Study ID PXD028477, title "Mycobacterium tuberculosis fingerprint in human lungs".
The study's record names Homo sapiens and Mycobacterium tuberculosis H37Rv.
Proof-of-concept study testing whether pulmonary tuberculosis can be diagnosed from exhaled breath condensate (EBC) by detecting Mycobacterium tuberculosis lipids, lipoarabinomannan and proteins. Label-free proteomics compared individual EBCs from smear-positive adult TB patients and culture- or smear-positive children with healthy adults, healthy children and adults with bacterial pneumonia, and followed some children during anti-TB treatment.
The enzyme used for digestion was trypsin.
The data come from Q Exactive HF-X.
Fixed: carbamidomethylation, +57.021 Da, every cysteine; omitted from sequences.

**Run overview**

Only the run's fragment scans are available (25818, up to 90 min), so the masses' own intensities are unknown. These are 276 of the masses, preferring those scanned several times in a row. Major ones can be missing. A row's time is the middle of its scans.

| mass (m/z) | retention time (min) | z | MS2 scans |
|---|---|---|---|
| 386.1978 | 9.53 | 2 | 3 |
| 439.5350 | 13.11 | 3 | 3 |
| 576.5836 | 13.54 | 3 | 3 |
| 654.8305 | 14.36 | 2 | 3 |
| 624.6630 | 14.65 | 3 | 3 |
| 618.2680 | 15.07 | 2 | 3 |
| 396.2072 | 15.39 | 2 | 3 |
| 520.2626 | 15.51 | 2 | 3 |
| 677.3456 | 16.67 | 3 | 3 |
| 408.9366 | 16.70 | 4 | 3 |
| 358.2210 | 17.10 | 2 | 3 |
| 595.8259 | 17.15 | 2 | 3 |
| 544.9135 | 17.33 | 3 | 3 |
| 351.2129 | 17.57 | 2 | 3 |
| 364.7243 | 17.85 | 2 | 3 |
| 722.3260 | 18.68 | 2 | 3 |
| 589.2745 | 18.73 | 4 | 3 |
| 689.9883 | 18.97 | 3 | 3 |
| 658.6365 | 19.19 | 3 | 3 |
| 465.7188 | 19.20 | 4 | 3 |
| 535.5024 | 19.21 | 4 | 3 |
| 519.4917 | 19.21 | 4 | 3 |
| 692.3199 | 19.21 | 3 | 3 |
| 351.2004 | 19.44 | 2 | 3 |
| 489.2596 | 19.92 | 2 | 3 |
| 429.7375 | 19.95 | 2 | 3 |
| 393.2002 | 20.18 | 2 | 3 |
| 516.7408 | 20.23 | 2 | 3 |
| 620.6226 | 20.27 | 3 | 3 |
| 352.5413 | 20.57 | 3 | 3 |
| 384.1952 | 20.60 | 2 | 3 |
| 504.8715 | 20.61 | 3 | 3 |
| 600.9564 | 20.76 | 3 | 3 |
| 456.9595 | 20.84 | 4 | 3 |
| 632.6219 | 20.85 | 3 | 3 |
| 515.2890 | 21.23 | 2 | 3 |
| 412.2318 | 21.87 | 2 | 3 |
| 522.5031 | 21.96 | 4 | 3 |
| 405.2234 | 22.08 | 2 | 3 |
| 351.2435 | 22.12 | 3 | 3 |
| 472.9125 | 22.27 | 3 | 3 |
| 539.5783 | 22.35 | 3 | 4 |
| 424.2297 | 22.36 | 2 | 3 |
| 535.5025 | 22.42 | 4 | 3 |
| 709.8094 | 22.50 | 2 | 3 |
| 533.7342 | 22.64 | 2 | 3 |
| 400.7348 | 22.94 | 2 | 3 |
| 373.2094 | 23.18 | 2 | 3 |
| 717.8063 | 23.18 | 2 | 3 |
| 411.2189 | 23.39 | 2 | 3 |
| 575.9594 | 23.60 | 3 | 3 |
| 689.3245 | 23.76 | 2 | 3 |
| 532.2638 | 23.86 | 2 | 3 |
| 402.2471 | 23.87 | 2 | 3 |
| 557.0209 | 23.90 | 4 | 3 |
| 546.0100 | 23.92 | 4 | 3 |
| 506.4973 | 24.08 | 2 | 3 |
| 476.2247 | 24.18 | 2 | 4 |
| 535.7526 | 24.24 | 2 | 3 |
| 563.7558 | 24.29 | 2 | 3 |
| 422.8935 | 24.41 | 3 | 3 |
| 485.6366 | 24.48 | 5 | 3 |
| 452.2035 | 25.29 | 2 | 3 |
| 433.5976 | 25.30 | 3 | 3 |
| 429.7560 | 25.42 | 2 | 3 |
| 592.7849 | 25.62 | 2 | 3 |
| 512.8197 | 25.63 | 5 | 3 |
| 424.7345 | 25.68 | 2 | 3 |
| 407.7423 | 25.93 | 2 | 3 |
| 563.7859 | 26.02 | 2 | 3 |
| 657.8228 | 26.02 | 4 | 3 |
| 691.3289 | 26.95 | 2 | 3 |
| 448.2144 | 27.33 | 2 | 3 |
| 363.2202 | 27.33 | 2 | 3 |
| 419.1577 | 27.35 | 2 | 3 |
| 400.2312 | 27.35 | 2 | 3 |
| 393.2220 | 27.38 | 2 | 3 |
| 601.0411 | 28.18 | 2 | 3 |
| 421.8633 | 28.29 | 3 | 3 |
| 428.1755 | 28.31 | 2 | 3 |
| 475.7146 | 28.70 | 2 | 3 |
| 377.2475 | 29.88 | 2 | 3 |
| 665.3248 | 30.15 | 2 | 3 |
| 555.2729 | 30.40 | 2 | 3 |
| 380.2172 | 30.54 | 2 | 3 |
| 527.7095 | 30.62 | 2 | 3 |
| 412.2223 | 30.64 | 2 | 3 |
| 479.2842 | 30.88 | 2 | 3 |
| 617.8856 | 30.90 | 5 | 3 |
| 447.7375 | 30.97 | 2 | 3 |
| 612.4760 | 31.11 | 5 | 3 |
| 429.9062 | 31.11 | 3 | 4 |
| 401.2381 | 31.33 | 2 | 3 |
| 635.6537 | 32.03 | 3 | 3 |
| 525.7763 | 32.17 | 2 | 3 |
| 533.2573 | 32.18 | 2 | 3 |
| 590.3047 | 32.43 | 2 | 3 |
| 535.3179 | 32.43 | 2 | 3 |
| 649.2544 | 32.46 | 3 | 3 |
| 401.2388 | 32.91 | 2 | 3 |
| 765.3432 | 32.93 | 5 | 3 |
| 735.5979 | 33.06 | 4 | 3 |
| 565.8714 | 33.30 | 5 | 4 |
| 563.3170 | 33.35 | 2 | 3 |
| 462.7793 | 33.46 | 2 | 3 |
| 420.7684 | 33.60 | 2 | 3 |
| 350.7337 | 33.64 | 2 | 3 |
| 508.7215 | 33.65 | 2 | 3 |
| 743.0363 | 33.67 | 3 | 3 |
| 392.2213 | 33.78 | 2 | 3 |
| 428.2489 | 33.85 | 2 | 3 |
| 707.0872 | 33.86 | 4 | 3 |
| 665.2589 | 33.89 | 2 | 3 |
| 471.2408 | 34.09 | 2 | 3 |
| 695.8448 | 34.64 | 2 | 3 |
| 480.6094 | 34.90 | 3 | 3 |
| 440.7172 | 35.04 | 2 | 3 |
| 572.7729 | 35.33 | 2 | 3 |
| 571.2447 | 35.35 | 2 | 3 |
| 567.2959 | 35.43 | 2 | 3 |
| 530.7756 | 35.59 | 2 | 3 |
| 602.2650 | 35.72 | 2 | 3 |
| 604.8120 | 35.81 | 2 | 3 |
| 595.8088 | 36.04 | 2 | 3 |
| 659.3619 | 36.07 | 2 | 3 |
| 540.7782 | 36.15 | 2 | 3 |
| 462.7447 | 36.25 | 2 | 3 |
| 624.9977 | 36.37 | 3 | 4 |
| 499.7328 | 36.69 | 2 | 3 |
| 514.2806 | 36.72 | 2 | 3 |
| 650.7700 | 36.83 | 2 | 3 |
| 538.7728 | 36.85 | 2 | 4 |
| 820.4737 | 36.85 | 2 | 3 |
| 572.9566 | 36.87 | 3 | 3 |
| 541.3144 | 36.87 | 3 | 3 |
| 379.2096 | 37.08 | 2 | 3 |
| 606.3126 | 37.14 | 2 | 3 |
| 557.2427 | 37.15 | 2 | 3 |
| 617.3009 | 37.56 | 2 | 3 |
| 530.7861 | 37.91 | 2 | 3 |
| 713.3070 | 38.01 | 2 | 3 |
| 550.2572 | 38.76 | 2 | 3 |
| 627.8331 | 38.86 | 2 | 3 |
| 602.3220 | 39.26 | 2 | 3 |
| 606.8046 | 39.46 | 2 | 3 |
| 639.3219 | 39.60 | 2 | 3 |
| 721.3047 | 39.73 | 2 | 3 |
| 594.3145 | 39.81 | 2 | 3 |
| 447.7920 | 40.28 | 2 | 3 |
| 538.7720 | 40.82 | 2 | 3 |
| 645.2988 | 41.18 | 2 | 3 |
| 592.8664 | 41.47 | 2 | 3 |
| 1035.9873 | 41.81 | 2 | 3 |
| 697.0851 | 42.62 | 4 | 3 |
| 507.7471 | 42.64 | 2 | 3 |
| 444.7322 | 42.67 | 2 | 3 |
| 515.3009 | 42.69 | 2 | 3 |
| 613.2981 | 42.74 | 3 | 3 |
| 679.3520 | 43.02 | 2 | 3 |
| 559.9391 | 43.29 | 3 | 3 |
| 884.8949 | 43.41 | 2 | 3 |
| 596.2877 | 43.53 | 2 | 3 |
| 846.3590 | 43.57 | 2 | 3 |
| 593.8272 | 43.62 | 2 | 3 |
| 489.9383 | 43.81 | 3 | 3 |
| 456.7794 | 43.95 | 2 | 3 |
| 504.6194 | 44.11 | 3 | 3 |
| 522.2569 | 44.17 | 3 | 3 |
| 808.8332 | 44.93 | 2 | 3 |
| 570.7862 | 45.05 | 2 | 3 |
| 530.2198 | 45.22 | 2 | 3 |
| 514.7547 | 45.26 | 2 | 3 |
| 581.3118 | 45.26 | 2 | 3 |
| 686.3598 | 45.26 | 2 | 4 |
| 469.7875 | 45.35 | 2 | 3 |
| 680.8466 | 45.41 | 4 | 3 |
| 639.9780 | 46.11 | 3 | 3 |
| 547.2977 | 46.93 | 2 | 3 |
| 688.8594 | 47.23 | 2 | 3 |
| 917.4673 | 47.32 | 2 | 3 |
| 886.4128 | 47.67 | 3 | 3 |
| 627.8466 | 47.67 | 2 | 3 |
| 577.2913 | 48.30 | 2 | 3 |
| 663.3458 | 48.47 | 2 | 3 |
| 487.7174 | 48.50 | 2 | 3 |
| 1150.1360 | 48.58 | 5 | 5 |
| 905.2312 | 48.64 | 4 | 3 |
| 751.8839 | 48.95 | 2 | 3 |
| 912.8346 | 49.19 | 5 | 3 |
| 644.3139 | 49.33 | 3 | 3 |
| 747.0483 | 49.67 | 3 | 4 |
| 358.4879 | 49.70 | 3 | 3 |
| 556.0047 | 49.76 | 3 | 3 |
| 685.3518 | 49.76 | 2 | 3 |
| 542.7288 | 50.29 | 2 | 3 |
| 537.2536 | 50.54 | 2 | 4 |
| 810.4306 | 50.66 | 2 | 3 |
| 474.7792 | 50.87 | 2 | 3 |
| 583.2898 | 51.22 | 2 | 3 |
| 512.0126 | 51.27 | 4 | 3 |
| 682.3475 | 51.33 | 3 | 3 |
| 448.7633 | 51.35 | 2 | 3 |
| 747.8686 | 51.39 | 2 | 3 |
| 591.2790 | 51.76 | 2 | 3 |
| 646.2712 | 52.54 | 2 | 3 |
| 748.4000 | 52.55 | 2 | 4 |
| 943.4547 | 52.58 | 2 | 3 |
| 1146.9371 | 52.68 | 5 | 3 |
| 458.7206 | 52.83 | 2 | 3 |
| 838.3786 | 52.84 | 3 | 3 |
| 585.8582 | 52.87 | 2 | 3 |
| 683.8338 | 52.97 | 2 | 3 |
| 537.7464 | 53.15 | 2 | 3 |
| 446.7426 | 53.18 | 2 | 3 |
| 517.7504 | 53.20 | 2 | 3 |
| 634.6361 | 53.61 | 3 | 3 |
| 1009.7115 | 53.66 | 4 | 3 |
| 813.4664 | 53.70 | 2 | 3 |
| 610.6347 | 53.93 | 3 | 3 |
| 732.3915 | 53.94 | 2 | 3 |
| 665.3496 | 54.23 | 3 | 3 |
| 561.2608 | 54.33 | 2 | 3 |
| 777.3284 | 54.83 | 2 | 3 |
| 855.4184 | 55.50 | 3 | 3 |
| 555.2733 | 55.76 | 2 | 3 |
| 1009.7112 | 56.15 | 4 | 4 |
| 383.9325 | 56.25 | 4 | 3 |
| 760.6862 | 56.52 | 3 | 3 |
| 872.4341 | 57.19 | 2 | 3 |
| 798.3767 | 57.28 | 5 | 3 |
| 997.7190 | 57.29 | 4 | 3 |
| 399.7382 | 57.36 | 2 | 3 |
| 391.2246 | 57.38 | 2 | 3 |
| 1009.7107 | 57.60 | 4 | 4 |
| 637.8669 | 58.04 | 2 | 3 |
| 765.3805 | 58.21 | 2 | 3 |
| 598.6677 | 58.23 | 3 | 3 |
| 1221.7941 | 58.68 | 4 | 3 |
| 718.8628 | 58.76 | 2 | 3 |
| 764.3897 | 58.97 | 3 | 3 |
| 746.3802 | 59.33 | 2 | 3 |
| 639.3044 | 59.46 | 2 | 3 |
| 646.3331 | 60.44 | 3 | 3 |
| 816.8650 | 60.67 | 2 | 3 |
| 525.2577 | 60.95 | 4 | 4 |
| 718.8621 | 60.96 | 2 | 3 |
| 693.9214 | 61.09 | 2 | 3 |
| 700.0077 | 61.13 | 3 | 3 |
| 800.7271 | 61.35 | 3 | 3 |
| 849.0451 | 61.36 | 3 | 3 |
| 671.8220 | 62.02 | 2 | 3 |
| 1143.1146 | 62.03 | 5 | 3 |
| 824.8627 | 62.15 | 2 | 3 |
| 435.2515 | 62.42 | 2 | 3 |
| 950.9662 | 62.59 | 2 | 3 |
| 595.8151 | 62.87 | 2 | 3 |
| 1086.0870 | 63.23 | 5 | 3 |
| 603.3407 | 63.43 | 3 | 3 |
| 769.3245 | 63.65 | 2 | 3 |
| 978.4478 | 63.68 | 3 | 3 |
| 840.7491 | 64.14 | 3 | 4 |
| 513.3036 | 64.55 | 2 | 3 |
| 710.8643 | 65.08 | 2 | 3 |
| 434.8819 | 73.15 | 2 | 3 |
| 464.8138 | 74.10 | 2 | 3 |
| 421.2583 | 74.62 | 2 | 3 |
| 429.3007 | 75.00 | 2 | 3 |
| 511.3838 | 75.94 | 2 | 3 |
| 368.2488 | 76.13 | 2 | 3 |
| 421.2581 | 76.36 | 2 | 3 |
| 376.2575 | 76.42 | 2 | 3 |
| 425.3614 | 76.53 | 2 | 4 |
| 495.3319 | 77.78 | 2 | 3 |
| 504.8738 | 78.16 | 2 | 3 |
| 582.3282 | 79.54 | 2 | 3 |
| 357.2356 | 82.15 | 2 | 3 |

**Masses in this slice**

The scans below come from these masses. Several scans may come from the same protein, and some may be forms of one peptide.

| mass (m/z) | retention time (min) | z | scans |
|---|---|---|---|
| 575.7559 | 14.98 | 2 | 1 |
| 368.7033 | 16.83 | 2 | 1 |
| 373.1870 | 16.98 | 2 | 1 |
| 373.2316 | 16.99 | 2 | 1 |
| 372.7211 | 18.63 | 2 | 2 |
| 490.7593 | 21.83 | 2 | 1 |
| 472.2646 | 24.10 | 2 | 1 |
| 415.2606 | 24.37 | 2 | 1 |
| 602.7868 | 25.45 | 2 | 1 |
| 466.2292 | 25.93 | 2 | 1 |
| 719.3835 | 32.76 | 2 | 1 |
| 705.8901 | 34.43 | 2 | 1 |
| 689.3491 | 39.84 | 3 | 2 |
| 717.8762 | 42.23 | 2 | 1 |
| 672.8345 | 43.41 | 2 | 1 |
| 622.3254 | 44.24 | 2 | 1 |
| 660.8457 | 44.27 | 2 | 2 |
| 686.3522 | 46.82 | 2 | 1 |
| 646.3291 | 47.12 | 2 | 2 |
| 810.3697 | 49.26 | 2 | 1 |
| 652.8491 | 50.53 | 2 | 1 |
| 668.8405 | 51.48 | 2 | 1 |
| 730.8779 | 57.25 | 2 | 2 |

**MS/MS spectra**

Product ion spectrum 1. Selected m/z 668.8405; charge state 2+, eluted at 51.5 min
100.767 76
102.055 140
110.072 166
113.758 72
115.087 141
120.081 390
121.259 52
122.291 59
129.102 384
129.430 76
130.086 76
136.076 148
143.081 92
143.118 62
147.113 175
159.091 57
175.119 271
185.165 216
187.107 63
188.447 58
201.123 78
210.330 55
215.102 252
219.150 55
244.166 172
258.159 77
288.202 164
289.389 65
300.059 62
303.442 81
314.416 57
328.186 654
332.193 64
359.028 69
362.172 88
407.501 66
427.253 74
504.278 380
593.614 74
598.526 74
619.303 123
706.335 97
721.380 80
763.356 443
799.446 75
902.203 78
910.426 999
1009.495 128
Best match: VDLVFGSN[+0.9840]SELR (0.99)
Ion assignments: 175.119 is y1; 288.202 is y2; 504.278 is y4; 619.303 is y5; 706.335 is y6; 763.356 is y7; 910.426 is y8; 1009.495 is y9; 215.102 is b2; 328.186 is b3; 427.253 is b4; 187.107 is a2; 102.055 is immonium E; 120.081 is immonium F

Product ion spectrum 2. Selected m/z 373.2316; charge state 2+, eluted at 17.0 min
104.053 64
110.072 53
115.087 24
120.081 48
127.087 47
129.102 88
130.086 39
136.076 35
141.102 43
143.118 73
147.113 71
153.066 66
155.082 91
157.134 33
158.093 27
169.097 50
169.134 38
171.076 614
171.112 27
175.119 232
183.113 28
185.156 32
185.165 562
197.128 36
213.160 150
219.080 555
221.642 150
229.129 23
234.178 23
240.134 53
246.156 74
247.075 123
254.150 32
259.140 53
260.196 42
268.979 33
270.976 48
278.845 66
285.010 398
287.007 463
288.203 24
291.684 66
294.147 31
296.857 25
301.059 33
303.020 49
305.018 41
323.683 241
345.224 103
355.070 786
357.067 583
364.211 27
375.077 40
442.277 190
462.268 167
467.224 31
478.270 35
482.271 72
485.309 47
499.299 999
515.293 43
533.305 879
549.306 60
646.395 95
Best match: VIASVTR (0.90)
Ion assignments: 175.119 is y1; 462.268 is y4; 533.305 is y5; 646.395 is y6; 213.160 is b2; 158.093 is y1-NH3; 259.140 is y2-NH3; 515.293 is y5-H2O; 185.165 is a2

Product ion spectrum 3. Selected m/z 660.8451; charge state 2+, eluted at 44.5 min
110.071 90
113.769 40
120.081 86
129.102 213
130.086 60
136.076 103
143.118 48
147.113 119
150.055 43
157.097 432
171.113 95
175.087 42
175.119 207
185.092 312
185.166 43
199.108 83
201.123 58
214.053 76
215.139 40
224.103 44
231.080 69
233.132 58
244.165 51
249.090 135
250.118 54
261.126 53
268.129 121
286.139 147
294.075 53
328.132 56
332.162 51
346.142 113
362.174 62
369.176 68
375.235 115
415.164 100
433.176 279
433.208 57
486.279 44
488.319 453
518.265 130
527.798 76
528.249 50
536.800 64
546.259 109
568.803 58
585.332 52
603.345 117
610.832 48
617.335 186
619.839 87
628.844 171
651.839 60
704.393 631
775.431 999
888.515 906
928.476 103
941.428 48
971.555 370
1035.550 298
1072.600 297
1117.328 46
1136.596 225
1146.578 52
Best match: SPTM[+15.9949]LATDLSLR (0.99)
Ion assignments: 175.119 is y1; 375.235 is y3; 488.319 is y4; 603.345 is y5; 704.393 is y6; 775.431 is y7; 888.515 is y8; 1035.550 is y9; 1136.596 is y10; 568.803 is y10++; 617.335 is y11++; 185.092 is b2; 286.139 is b3; 433.176 is b4; 546.259 is b5; 1146.578 is b11; 585.332 is y5-H2O; 971.555 is y9-CH4SO; 1072.600 is y10-CH4SO; 536.800 is y10-CH4SO++; 268.129 is b3-H2O; 369.176 is b4-CH4SO; 415.164 is b4-H2O; 528.249 is b5-H2O; 157.097 is a2; 518.265 is a5; 628.844 is precursor-CH4SO++; 651.839 is precursor-H2O++; 171.113 is internal-PT-CO; 199.108 is internal-PT; 201.123 is internal-LS; 231.080 is internal-TM[+15.9949]-H2O; 233.132 is internal-M[+15.9949]L-CO; 249.090 is internal-TM[+15.9949]; 261.126 is internal-M[+15.9949]L; 328.132 is internal-PTM[+15.9949]-H2O; 332.162 is internal-M[+15.9949]LA; 346.142 is internal-PTM[+15.9949]; 362.174 is internal-TM[+15.9949]L; 433.208 is internal-TM[+15.9949]LA

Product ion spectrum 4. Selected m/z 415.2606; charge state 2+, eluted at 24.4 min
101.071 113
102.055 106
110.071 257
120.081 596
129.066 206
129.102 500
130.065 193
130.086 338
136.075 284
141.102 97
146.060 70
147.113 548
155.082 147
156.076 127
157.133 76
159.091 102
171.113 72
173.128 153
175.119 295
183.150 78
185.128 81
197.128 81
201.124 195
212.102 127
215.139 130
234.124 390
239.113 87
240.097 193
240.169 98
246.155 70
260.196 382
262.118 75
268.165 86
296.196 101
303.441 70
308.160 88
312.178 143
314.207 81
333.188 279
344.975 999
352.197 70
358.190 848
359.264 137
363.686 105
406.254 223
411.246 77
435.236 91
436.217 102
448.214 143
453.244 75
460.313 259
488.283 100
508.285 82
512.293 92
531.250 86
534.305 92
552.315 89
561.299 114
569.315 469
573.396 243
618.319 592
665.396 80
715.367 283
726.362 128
Best match: QQLTVLK (0.99)
Ion assignments: 147.113 is y1; 260.196 is y2; 359.264 is y3; 460.313 is y4; 573.396 is y5; 129.102 is y1-H2O; 130.086 is y1-NH3; 239.113 is b2-H2O; 240.097 is b2-NH3; 352.197 is b3-H2O; 453.244 is b4-H2O; 552.315 is b5-H2O; 665.396 is b6-H2O; 101.071 is a1; 406.254 is precursor-H2O++; 296.196 is internal-LTV-H2O; 314.207 is internal-LTV

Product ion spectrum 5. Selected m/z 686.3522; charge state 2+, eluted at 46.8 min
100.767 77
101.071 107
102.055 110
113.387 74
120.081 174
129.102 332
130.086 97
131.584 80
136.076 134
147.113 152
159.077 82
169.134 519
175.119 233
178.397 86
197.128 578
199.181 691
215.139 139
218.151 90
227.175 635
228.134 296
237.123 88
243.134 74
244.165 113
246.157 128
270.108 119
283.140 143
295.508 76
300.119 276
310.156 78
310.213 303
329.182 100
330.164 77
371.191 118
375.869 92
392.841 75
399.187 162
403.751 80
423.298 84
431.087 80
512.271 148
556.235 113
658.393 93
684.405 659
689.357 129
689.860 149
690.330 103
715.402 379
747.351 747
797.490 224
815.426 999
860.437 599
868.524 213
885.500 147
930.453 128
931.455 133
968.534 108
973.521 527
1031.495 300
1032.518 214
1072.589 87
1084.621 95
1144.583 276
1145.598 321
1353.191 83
Best match: SDPVLLGIDDEAK (0.99)
Ion assignments: 147.113 is y1; 218.151 is y2; 690.330 is y6; 747.351 is y7; 860.437 is y8; 973.521 is y9; 1072.589 is y10; 300.119 is b3; 399.187 is b4; 512.271 is b5; 129.102 is y1-H2O; 130.086 is y1-NH3; 329.182 is y3-H2O; 330.164 is y3-NH3; 371.191 is a4; 310.213 is internal-PVL; 423.298 is internal-PVLL; 102.055 is immonium E
Probable co-eluting peptide: LILTDPETIEAR (2+), giving 175.119 is y1; 227.175 is b2; 246.157 is y2; 815.426 is y7; 930.453 is y8; 1031.495 is y9; 1144.583 is y10

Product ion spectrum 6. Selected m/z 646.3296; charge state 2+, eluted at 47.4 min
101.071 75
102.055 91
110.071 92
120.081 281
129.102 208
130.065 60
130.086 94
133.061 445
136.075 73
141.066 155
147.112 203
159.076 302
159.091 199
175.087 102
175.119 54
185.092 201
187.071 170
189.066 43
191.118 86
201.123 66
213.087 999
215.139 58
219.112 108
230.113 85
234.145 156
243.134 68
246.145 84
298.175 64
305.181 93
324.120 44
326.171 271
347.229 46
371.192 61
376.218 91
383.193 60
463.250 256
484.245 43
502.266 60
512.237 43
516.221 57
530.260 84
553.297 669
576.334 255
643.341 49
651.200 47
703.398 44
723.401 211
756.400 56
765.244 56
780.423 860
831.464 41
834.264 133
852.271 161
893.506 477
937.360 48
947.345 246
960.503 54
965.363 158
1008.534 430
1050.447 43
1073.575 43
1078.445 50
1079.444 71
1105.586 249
Best match: GEPDLGFISAASK (0.99)
Ion assignments: 147.112 is y1; 234.145 is y2; 305.181 is y3; 376.218 is y4; 463.250 is y5; 576.334 is y6; 723.401 is y7; 780.423 is y8; 893.506 is y9; 1008.534 is y10; 1105.586 is y11; 553.297 is y11++; 187.071 is b2; 512.237 is b5; 129.102 is y1-H2O; 130.086 is y1-NH3; 159.076 is a2; 185.092 is internal-PD-CO; 201.123 is internal-IS; 213.087 is internal-PD; 230.113 is internal-SAA; 326.171 is internal-PDL; 383.193 is internal-PDLG; 530.260 is internal-PDLGF; 643.341 is internal-PDLGFI; 102.055 is immonium E; 120.081 is immonium F

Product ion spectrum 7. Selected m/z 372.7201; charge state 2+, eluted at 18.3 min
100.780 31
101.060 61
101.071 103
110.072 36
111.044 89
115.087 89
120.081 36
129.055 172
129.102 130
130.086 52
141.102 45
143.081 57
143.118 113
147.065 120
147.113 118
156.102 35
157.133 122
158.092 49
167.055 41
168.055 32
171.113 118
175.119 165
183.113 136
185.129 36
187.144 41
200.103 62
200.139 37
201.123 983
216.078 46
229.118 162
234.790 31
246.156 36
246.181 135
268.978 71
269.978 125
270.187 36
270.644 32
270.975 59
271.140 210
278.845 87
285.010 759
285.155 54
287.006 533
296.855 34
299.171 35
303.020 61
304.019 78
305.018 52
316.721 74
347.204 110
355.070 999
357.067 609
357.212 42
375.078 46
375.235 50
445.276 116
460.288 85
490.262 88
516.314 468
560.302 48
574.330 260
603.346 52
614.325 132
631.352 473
Best match: LGNLTAR (0.99)
Ion assignments: 175.119 is y1; 246.156 is y2; 347.204 is y3; 460.288 is y4; 574.330 is y5; 631.352 is y6; 171.113 is b2; 285.155 is b3; 158.092 is y1-NH3; 614.325 is y6-NH3; 143.118 is a2

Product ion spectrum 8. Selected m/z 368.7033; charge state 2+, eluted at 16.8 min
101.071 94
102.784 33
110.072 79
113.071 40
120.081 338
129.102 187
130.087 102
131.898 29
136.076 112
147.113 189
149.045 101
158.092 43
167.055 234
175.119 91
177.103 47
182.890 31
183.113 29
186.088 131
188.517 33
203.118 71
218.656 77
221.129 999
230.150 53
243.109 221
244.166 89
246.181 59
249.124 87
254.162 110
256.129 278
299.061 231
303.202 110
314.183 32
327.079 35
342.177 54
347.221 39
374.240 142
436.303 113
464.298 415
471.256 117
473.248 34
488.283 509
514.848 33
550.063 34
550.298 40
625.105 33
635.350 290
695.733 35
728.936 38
Best match: TFNAGVK (0.99)
Ion assignments: 147.113 is y1; 246.181 is y2; 303.202 is y3; 374.240 is y4; 488.283 is y5; 635.350 is y6; 249.124 is b2; 129.102 is y1-H2O; 130.087 is y1-NH3; 471.256 is y5-NH3; 221.129 is a2; 158.092 is internal-NA-CO; 186.088 is internal-NA; 243.109 is internal-NAG; 342.177 is internal-NAGV; 120.081 is immonium F

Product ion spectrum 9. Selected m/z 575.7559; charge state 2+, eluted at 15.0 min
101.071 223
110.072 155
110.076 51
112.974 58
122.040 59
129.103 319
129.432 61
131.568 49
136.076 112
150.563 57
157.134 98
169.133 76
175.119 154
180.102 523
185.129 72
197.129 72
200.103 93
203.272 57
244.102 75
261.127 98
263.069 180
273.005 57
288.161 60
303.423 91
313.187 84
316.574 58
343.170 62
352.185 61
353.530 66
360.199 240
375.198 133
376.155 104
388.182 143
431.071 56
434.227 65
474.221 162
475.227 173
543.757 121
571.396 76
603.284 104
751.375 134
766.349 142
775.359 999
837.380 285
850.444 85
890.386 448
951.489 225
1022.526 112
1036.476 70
Best match: IM[+15.9949]DPSTDAER (0.90)
Ion assignments: 175.119 is y1; 375.198 is y3; 775.359 is y7; 388.182 is y7++; 890.386 is y8; 261.127 is b2; 376.155 is b3; 197.129 is b2-CH4SO; 543.757 is precursor-CH4SO++
Probable co-eluting peptide: LAQAYQDGGAR (2+), giving 185.129 is b2; 313.187 is b3; 360.199 is y4; 475.227 is y5; 603.284 is y6; 766.349 is y7; 837.380 is y8; 1036.476 is y10

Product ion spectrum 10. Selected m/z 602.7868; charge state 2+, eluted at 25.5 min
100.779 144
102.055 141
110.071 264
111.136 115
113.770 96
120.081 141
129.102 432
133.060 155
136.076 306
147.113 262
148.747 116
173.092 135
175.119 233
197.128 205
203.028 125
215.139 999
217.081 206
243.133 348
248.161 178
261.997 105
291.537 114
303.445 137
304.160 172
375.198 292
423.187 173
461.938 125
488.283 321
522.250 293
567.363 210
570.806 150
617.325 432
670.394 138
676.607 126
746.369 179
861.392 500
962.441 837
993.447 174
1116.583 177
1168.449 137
Best match: ELTDEELAER (0.99)
Ion assignments: 175.119 is y1; 304.160 is y2; 375.198 is y3; 488.283 is y4; 617.325 is y5; 746.369 is y6; 861.392 is y7; 962.441 is y8; 243.133 is b2; 102.055 is a1; 215.139 is a2; 217.081 is internal-TD

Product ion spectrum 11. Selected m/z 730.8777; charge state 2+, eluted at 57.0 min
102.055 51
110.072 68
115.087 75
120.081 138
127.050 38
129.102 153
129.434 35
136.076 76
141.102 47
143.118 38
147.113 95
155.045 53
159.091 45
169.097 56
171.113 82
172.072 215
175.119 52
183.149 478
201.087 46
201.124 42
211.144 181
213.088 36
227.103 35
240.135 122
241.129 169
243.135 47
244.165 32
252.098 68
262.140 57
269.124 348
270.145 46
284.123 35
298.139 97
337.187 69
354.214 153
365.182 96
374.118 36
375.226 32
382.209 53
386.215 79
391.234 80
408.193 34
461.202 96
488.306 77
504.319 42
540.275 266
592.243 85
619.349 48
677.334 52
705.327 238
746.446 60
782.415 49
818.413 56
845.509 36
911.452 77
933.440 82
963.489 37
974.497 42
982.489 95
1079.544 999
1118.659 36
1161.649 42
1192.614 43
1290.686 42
Best match: GNPLPAEYMLLDK (0.99)
Ion assignments: 147.113 is y1; 262.140 is y2; 375.226 is y3; 488.306 is y4; 619.349 is y5; 782.415 is y6; 911.452 is y7; 982.489 is y8; 1079.544 is y9; 540.275 is y9++; 1192.614 is y10; 172.072 is b2; 269.124 is b3; 382.209 is b4; 129.102 is y1-H2O; 155.045 is b2-NH3; 252.098 is b3-NH3; 365.182 is b4-NH3; 241.129 is a3; 354.214 is a4; 141.102 is internal-PA-CO; 169.097 is internal-PA; 183.149 is internal-PL-CO; 201.087 is internal-AE; 211.144 is internal-PL; 298.139 is internal-PAE; 408.193 is internal-YML; 461.202 is internal-PAEY; 592.243 is internal-PAEYM; 705.327 is internal-PAEYML; 102.055 is immonium E; 136.076 is immonium Y

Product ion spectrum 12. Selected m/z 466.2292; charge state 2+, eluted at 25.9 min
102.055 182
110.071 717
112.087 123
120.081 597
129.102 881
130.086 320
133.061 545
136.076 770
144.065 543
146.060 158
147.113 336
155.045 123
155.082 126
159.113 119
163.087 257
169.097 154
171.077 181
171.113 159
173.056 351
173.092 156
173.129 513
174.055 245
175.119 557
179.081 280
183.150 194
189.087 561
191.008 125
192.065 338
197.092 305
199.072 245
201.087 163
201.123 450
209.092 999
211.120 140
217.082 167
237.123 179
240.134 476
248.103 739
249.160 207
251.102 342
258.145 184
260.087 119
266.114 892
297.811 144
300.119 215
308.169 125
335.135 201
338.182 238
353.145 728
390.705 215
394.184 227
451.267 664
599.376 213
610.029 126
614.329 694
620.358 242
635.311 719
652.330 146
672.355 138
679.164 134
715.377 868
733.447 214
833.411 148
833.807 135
Best match: DTTYLYR (0.98)
Ion assignments: 175.119 is y1; 338.182 is y2; 451.267 is y3; 614.329 is y4; 715.377 is y5; 217.082 is b2; 199.072 is b2-H2O; 300.119 is b3-H2O; 189.087 is a2; 112.087 is immonium R-NH3; 136.076 is immonium Y

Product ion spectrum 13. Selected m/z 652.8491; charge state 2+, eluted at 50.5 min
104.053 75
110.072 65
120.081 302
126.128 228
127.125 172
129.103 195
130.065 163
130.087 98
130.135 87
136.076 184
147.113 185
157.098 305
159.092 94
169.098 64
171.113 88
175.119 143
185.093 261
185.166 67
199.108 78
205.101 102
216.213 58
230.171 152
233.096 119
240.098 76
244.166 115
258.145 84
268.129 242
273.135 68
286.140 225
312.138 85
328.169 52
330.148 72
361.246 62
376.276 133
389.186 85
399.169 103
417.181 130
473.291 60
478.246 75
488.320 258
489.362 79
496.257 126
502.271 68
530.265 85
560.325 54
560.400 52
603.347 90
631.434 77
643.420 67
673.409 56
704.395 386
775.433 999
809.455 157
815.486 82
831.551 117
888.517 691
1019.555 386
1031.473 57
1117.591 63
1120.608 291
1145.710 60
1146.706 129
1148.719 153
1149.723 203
Relative to scan 3, the neutral mass is about 15.99 Da lighter. Recurring here: that scan's b2, b3, y1, y4, y5, y6, y7 and y8. Moved by the same mass: that scan's b4 to 417.181, b5 to 530.265, y9 to 1019.555, y10 to 1120.608.
Best match: SPTMLATDLSLR (0.99)
Ion assignments: 175.119 is y1; 488.320 is y4; 603.347 is y5; 704.395 is y6; 775.433 is y7; 888.517 is y8; 1019.555 is y9; 1120.608 is y10; 185.093 is b2; 286.140 is b3; 417.181 is b4; 530.265 is b5; 268.129 is b3-H2O; 399.169 is b4-H2O; 157.098 is a2; 258.145 is a3; 389.186 is a4; 502.271 is a5; 171.113 is internal-PT-CO; 199.108 is internal-PT; 205.101 is internal-TM-CO; 233.096 is internal-TM; 312.138 is internal-PTM-H2O; 330.148 is internal-PTM; 104.053 is immonium M

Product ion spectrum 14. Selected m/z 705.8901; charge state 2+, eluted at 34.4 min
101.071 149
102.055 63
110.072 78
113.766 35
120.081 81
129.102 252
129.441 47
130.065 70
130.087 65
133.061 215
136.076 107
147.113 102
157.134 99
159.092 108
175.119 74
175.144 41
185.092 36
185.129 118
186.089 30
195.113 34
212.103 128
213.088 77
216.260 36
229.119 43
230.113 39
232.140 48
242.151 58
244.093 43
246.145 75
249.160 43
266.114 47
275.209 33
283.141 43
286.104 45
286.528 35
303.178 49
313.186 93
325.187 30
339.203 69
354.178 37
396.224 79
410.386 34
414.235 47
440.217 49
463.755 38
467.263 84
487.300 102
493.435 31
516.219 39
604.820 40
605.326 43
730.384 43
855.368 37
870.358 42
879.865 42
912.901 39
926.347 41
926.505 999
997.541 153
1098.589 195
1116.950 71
Best match: AIQTAPVQDAIAGR (0.99)
Ion assignments: 175.119 is y1; 232.140 is y2; 303.178 is y3; 487.300 is y5; 730.384 is y7; 926.505 is y9; 463.755 is y9++; 997.541 is y10; 1098.589 is y11; 185.129 is b2; 313.186 is b3; 414.235 is b4; 604.820 is y12-H2O++; 396.224 is b4-H2O; 467.263 is b5-H2O; 157.134 is a2; 212.103 is internal-QT-H2O; 230.113 is internal-QT; 242.151 is internal-IQ; 244.093 is internal-QD; 325.187 is internal-PVQ; 440.217 is internal-PVQD; 101.071 is immonium Q; 605.326 is y12-H2O++ iso1

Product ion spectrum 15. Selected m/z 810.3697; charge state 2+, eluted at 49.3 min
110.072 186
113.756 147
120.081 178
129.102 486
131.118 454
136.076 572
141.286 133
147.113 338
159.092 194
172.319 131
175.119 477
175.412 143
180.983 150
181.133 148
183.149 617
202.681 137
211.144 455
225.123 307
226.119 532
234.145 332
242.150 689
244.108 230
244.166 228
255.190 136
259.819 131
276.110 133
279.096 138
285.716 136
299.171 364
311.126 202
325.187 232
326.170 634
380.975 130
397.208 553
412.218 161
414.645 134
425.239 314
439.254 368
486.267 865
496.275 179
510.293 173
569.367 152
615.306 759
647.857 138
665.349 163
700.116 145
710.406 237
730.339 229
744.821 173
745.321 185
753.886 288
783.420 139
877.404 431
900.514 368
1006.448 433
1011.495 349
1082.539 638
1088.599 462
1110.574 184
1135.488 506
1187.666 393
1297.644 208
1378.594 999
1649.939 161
Best match: IQGWEEFDEPVDR (0.99)
Ion assignments: 175.119 is y1; 486.267 is y4; 615.306 is y5; 730.339 is y6; 877.404 is y7; 1006.448 is y8; 1135.488 is y9; 1378.594 is y11; 242.150 is b2; 299.171 is b3; 744.821 is y12-H2O++; 745.321 is y12-NH3++; 225.123 is b2-NH3; 326.170 is internal-EPV; 120.081 is immonium F; 159.092 is immonium W
Probable co-eluting peptide: IPLDVAEGDTVIYSK (2+), giving 147.113 is y1; 211.144 is b2; 234.145 is y2; 397.208 is y3; 439.254 is b4; 510.293 is y4; 710.406 is y6; 1011.495 is b10; 1082.539 is y10; 1110.574 is b11

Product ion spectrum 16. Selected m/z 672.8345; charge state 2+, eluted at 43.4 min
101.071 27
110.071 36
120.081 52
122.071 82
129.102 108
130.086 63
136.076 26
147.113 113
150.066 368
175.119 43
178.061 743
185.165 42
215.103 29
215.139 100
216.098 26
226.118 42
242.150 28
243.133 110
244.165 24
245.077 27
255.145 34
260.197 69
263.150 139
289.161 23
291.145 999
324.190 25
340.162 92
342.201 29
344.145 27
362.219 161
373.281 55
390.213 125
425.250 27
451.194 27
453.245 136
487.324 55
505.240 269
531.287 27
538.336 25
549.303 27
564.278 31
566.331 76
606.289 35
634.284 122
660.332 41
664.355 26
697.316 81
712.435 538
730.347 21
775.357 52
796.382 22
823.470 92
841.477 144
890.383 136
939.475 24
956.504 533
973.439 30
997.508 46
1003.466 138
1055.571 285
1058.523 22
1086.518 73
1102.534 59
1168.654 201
Best match: ELVLDDELENR (0.90)
Ion assignments: 175.119 is y1; 289.161 is y2; 531.287 is y4; 660.332 is y5; 775.357 is y6; 890.383 is y7; 1003.466 is y8; 1102.534 is y9; 243.133 is b2; 342.201 is b3; 324.190 is b3-H2O; 215.139 is a2

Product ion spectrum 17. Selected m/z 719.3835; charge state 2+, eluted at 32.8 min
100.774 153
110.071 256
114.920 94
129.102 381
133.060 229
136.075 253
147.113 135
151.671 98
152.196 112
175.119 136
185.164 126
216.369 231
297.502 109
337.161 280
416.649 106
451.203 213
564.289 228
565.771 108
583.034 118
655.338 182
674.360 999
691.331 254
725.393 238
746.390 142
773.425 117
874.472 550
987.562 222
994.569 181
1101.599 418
Best match: AAGHNITVPFTPGR (0.90)
Ion assignments: 175.119 is y1; 674.360 is y6; 773.425 is y7; 874.472 is y8; 987.562 is y9; 1101.599 is y10; 337.161 is b4; 451.203 is b5; 564.289 is b6; 746.390 is b8-H2O; 110.071 is immonium H

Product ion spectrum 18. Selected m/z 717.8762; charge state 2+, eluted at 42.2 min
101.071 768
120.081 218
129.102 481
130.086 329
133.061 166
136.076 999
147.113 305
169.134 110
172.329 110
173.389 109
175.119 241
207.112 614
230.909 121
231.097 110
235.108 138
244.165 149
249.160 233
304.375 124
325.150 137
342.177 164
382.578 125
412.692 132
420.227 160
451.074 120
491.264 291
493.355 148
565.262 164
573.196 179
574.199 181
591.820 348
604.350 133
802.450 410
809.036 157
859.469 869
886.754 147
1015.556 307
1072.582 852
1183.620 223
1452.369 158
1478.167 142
Best match: AYQGGVGPTLAAAMK (0.99)
Ion assignments: 147.113 is y1; 420.227 is y4; 491.264 is y5; 604.350 is y6; 802.450 is y8; 859.469 is y9; 1015.556 is y11; 1072.582 is y12; 235.108 is b2; 129.102 is y1-H2O; 130.086 is y1-NH3; 1183.620 is y13-NH3; 591.820 is y13-H2O++; 207.112 is a2; 342.177 is internal-QGGV; 101.071 is immonium Q; 136.076 is immonium Y

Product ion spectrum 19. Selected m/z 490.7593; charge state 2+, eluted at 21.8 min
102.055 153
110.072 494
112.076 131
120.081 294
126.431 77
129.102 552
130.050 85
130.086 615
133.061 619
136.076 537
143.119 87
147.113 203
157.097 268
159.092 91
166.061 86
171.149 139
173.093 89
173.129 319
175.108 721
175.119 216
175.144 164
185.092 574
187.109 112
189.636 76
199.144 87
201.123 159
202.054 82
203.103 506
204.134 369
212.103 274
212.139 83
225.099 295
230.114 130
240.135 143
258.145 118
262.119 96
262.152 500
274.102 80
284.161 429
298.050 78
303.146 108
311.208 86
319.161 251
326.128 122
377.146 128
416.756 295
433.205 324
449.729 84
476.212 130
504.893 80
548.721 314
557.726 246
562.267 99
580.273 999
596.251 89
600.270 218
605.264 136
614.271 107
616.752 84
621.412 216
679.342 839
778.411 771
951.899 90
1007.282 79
Best match: TTVVFNDGK (0.90)
Ion assignments: 147.113 is y1; 204.134 is y2; 319.161 is y3; 433.205 is y4; 580.273 is y5; 679.342 is y6; 778.411 is y7; 203.103 is b2; 129.102 is y1-H2O; 130.086 is y1-NH3; 187.109 is y2-NH3; 562.267 is y5-H2O; 185.092 is b2-H2O; 284.161 is b3-H2O; 175.108 is a2; 171.149 is internal-VV-CO; 173.129 is internal-TV-CO; 199.144 is internal-VV; 201.123 is internal-TV; 262.119 is internal-FN; 377.146 is internal-FND; 476.212 is internal-VFND; 120.081 is immonium F

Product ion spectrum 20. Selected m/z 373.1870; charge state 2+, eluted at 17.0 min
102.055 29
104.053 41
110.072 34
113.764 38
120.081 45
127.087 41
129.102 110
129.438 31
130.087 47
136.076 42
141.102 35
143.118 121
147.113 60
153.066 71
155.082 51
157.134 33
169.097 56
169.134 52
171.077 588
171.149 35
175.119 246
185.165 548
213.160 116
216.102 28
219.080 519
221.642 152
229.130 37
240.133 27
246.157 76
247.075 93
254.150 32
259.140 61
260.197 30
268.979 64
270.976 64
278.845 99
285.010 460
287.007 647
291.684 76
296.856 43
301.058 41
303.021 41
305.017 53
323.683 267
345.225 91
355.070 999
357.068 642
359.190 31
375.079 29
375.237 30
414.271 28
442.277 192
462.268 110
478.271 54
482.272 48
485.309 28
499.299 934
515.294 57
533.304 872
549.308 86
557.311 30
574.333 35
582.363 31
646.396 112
Best match: DMGPVAR (0.95)
Ion assignments: 175.119 is y1; 246.157 is y2; 345.225 is y3; 442.277 is y4; 221.642 is y4++; 499.299 is y5; 247.075 is b2; 229.130 is y2-NH3; 482.272 is y5-NH3; 219.080 is a2; 254.150 is internal-GPV; 104.053 is immonium M

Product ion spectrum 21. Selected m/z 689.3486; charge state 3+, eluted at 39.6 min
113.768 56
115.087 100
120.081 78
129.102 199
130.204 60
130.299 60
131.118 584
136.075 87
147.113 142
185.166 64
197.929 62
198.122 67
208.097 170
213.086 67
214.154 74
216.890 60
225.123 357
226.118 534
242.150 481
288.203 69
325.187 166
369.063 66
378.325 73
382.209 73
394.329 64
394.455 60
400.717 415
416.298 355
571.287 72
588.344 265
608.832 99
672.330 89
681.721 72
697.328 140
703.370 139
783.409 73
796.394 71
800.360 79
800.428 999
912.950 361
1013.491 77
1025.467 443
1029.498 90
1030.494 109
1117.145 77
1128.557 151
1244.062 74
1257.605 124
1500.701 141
Best match: LQPQVGWEVNDPDGDLRK (0.99)
Ion assignments: 147.113 is y1; 416.298 is y3; 588.344 is y5; 703.370 is y6; 800.428 is y7; 400.717 is y7++; 1029.498 is y9; 1128.557 is y10; 1257.605 is y11; 1500.701 is y13; 912.950 is y16++; 242.150 is b2; 129.102 is y1-H2O; 783.409 is y7-NH3; 225.123 is b2-NH3; 214.154 is a2; 198.122 is internal-QP-CO; 213.086 is internal-DP; 226.118 is internal-QP; 325.187 is internal-PQV; 382.209 is internal-PQVG; 697.328 is internal-PQVGWE; 1030.494 is y9 iso1

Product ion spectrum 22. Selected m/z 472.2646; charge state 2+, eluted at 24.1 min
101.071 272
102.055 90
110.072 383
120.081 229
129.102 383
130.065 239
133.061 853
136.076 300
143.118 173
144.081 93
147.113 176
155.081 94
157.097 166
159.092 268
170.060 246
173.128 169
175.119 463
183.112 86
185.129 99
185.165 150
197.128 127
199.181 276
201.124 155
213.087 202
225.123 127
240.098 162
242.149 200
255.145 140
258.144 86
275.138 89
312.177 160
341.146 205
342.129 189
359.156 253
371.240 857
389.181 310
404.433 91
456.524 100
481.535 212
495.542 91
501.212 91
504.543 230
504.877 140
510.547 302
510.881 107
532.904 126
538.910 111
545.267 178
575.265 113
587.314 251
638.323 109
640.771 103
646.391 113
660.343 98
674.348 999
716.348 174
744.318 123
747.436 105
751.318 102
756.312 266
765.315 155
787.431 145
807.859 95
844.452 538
Best match: VGISTDPVR (0.99)
Ion assignments: 175.119 is y1; 371.240 is y3; 587.314 is y5; 674.348 is y6; 787.431 is y7; 844.452 is y8; 157.097 is b2; 129.102 is a2; 258.144 is internal-GIS

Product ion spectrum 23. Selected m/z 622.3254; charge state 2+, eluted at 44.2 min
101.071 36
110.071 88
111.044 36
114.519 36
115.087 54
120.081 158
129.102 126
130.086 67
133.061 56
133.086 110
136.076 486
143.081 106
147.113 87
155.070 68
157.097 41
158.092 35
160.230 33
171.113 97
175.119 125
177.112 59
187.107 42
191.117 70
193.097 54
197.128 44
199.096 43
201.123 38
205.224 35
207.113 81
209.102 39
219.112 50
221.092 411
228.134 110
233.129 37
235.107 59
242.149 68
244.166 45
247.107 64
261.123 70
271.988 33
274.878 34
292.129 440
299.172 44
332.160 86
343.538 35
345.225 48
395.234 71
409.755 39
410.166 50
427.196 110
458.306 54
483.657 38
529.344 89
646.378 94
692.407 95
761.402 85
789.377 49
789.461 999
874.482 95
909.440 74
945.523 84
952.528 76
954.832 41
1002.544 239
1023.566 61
Best match: YGAYPYAIAVR (0.99)
Ion assignments: 175.119 is y1; 345.225 is y3; 458.306 is y4; 529.344 is y5; 692.407 is y6; 789.461 is y7; 395.234 is y7++; 952.528 is y8; 1023.566 is y9; 221.092 is b2; 292.129 is b3; 158.092 is y1-NH3; 193.097 is a2; 171.113 is internal-AV; 207.113 is internal-AY-CO; 233.129 is internal-YP-CO; 235.107 is internal-AY; 261.123 is internal-YP; 332.160 is internal-AYP; 136.076 is immonium Y

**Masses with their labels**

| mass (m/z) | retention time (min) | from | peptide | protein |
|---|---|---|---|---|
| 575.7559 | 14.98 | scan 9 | IM[+15.9949]DPSTDAER | Probable transcriptional regulatory protein (Probably TetR-family) (P96900) |
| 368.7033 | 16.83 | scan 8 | TFNAGVK | efp |
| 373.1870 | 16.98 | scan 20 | DMGPVAR | katG |
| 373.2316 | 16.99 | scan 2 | VIASVTR | Probable membrane protein (I6XVZ6) |
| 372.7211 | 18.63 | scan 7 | LGNLTAR | Probable membrane protein (I6XVZ6) |
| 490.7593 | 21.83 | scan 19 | TTVVFNDGK | htrA1 |
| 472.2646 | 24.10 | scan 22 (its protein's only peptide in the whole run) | VGISTDPVR | bcpB (rests on one peptide) |
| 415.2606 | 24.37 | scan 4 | QQLTVLK | rplU |
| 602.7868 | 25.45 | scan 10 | ELTDEELAER | rpmC |
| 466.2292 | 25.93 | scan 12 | DTTYLYR | efp |
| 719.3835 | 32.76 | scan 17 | AAGHNITVPFTPGR | katG |
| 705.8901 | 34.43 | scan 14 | AIQTAPVQDAIAGR | cinA |
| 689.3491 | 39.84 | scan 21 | LQPQVGWEVNDPDGDLRK | katG |
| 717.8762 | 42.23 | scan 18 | AYQGGVGPTLAAAMK | Rv1269c |
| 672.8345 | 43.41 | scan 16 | ELVLDDELENR | cinA |
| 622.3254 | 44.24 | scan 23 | YGAYPYAIAVR | gdh |
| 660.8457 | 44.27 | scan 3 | SPTM[+15.9949]LATDLSLR | katG |
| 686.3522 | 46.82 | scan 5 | SDPVLLGIDDEAK | Probable transcriptional regulatory protein (Probably TetR-family) (P96900) |
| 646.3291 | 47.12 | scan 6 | GEPDLGFISAASK | fadE25 |
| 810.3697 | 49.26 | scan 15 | IQGWEEFDEPVDR | cmaA2 |
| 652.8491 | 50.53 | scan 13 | SPTMLATDLSLR | katG |
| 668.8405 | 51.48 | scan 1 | VDLVFGSN[+0.9840]SELR | katG |
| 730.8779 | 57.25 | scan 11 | GNPLPAEYMLLDK | katG |

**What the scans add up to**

- Scans 1, 3, 11, 13, 17, 20 and 21: 6 peptides of Catalase-peroxidase (katG, P9WIE5, Mycobacterium tuberculosis). These scans cover residues 374-385, 419-425, 499-516, 558-571, 601-613 and 694-705 of its 740 residues.
- Scans 2 and 7: 2 peptides of Probable membrane protein (Rv0686, I6XVZ6, Mycobacterium tuberculosis). These scans cover residues 118-131 of its 265 residues.
- Scans 5 and 9: 2 peptides of Probable transcriptional regulatory protein (Probably TetR-family) (Rv3295, P96900, Mycobacterium tuberculosis). These scans cover residues 117-129 and 180-189 of its 221 residues.
- Scans 8 and 12: 2 peptides of Elongation factor P (efp, P9WNM3, Mycobacterium tuberculosis). These scans cover residues 53-59 and 69-75 of its 187 residues.
- Scans 14 and 16: 2 peptides of CinA-like protein (cinA, P9WPE3, Mycobacterium tuberculosis). These scans cover residues 93-103 and 177-190 of its 430 residues.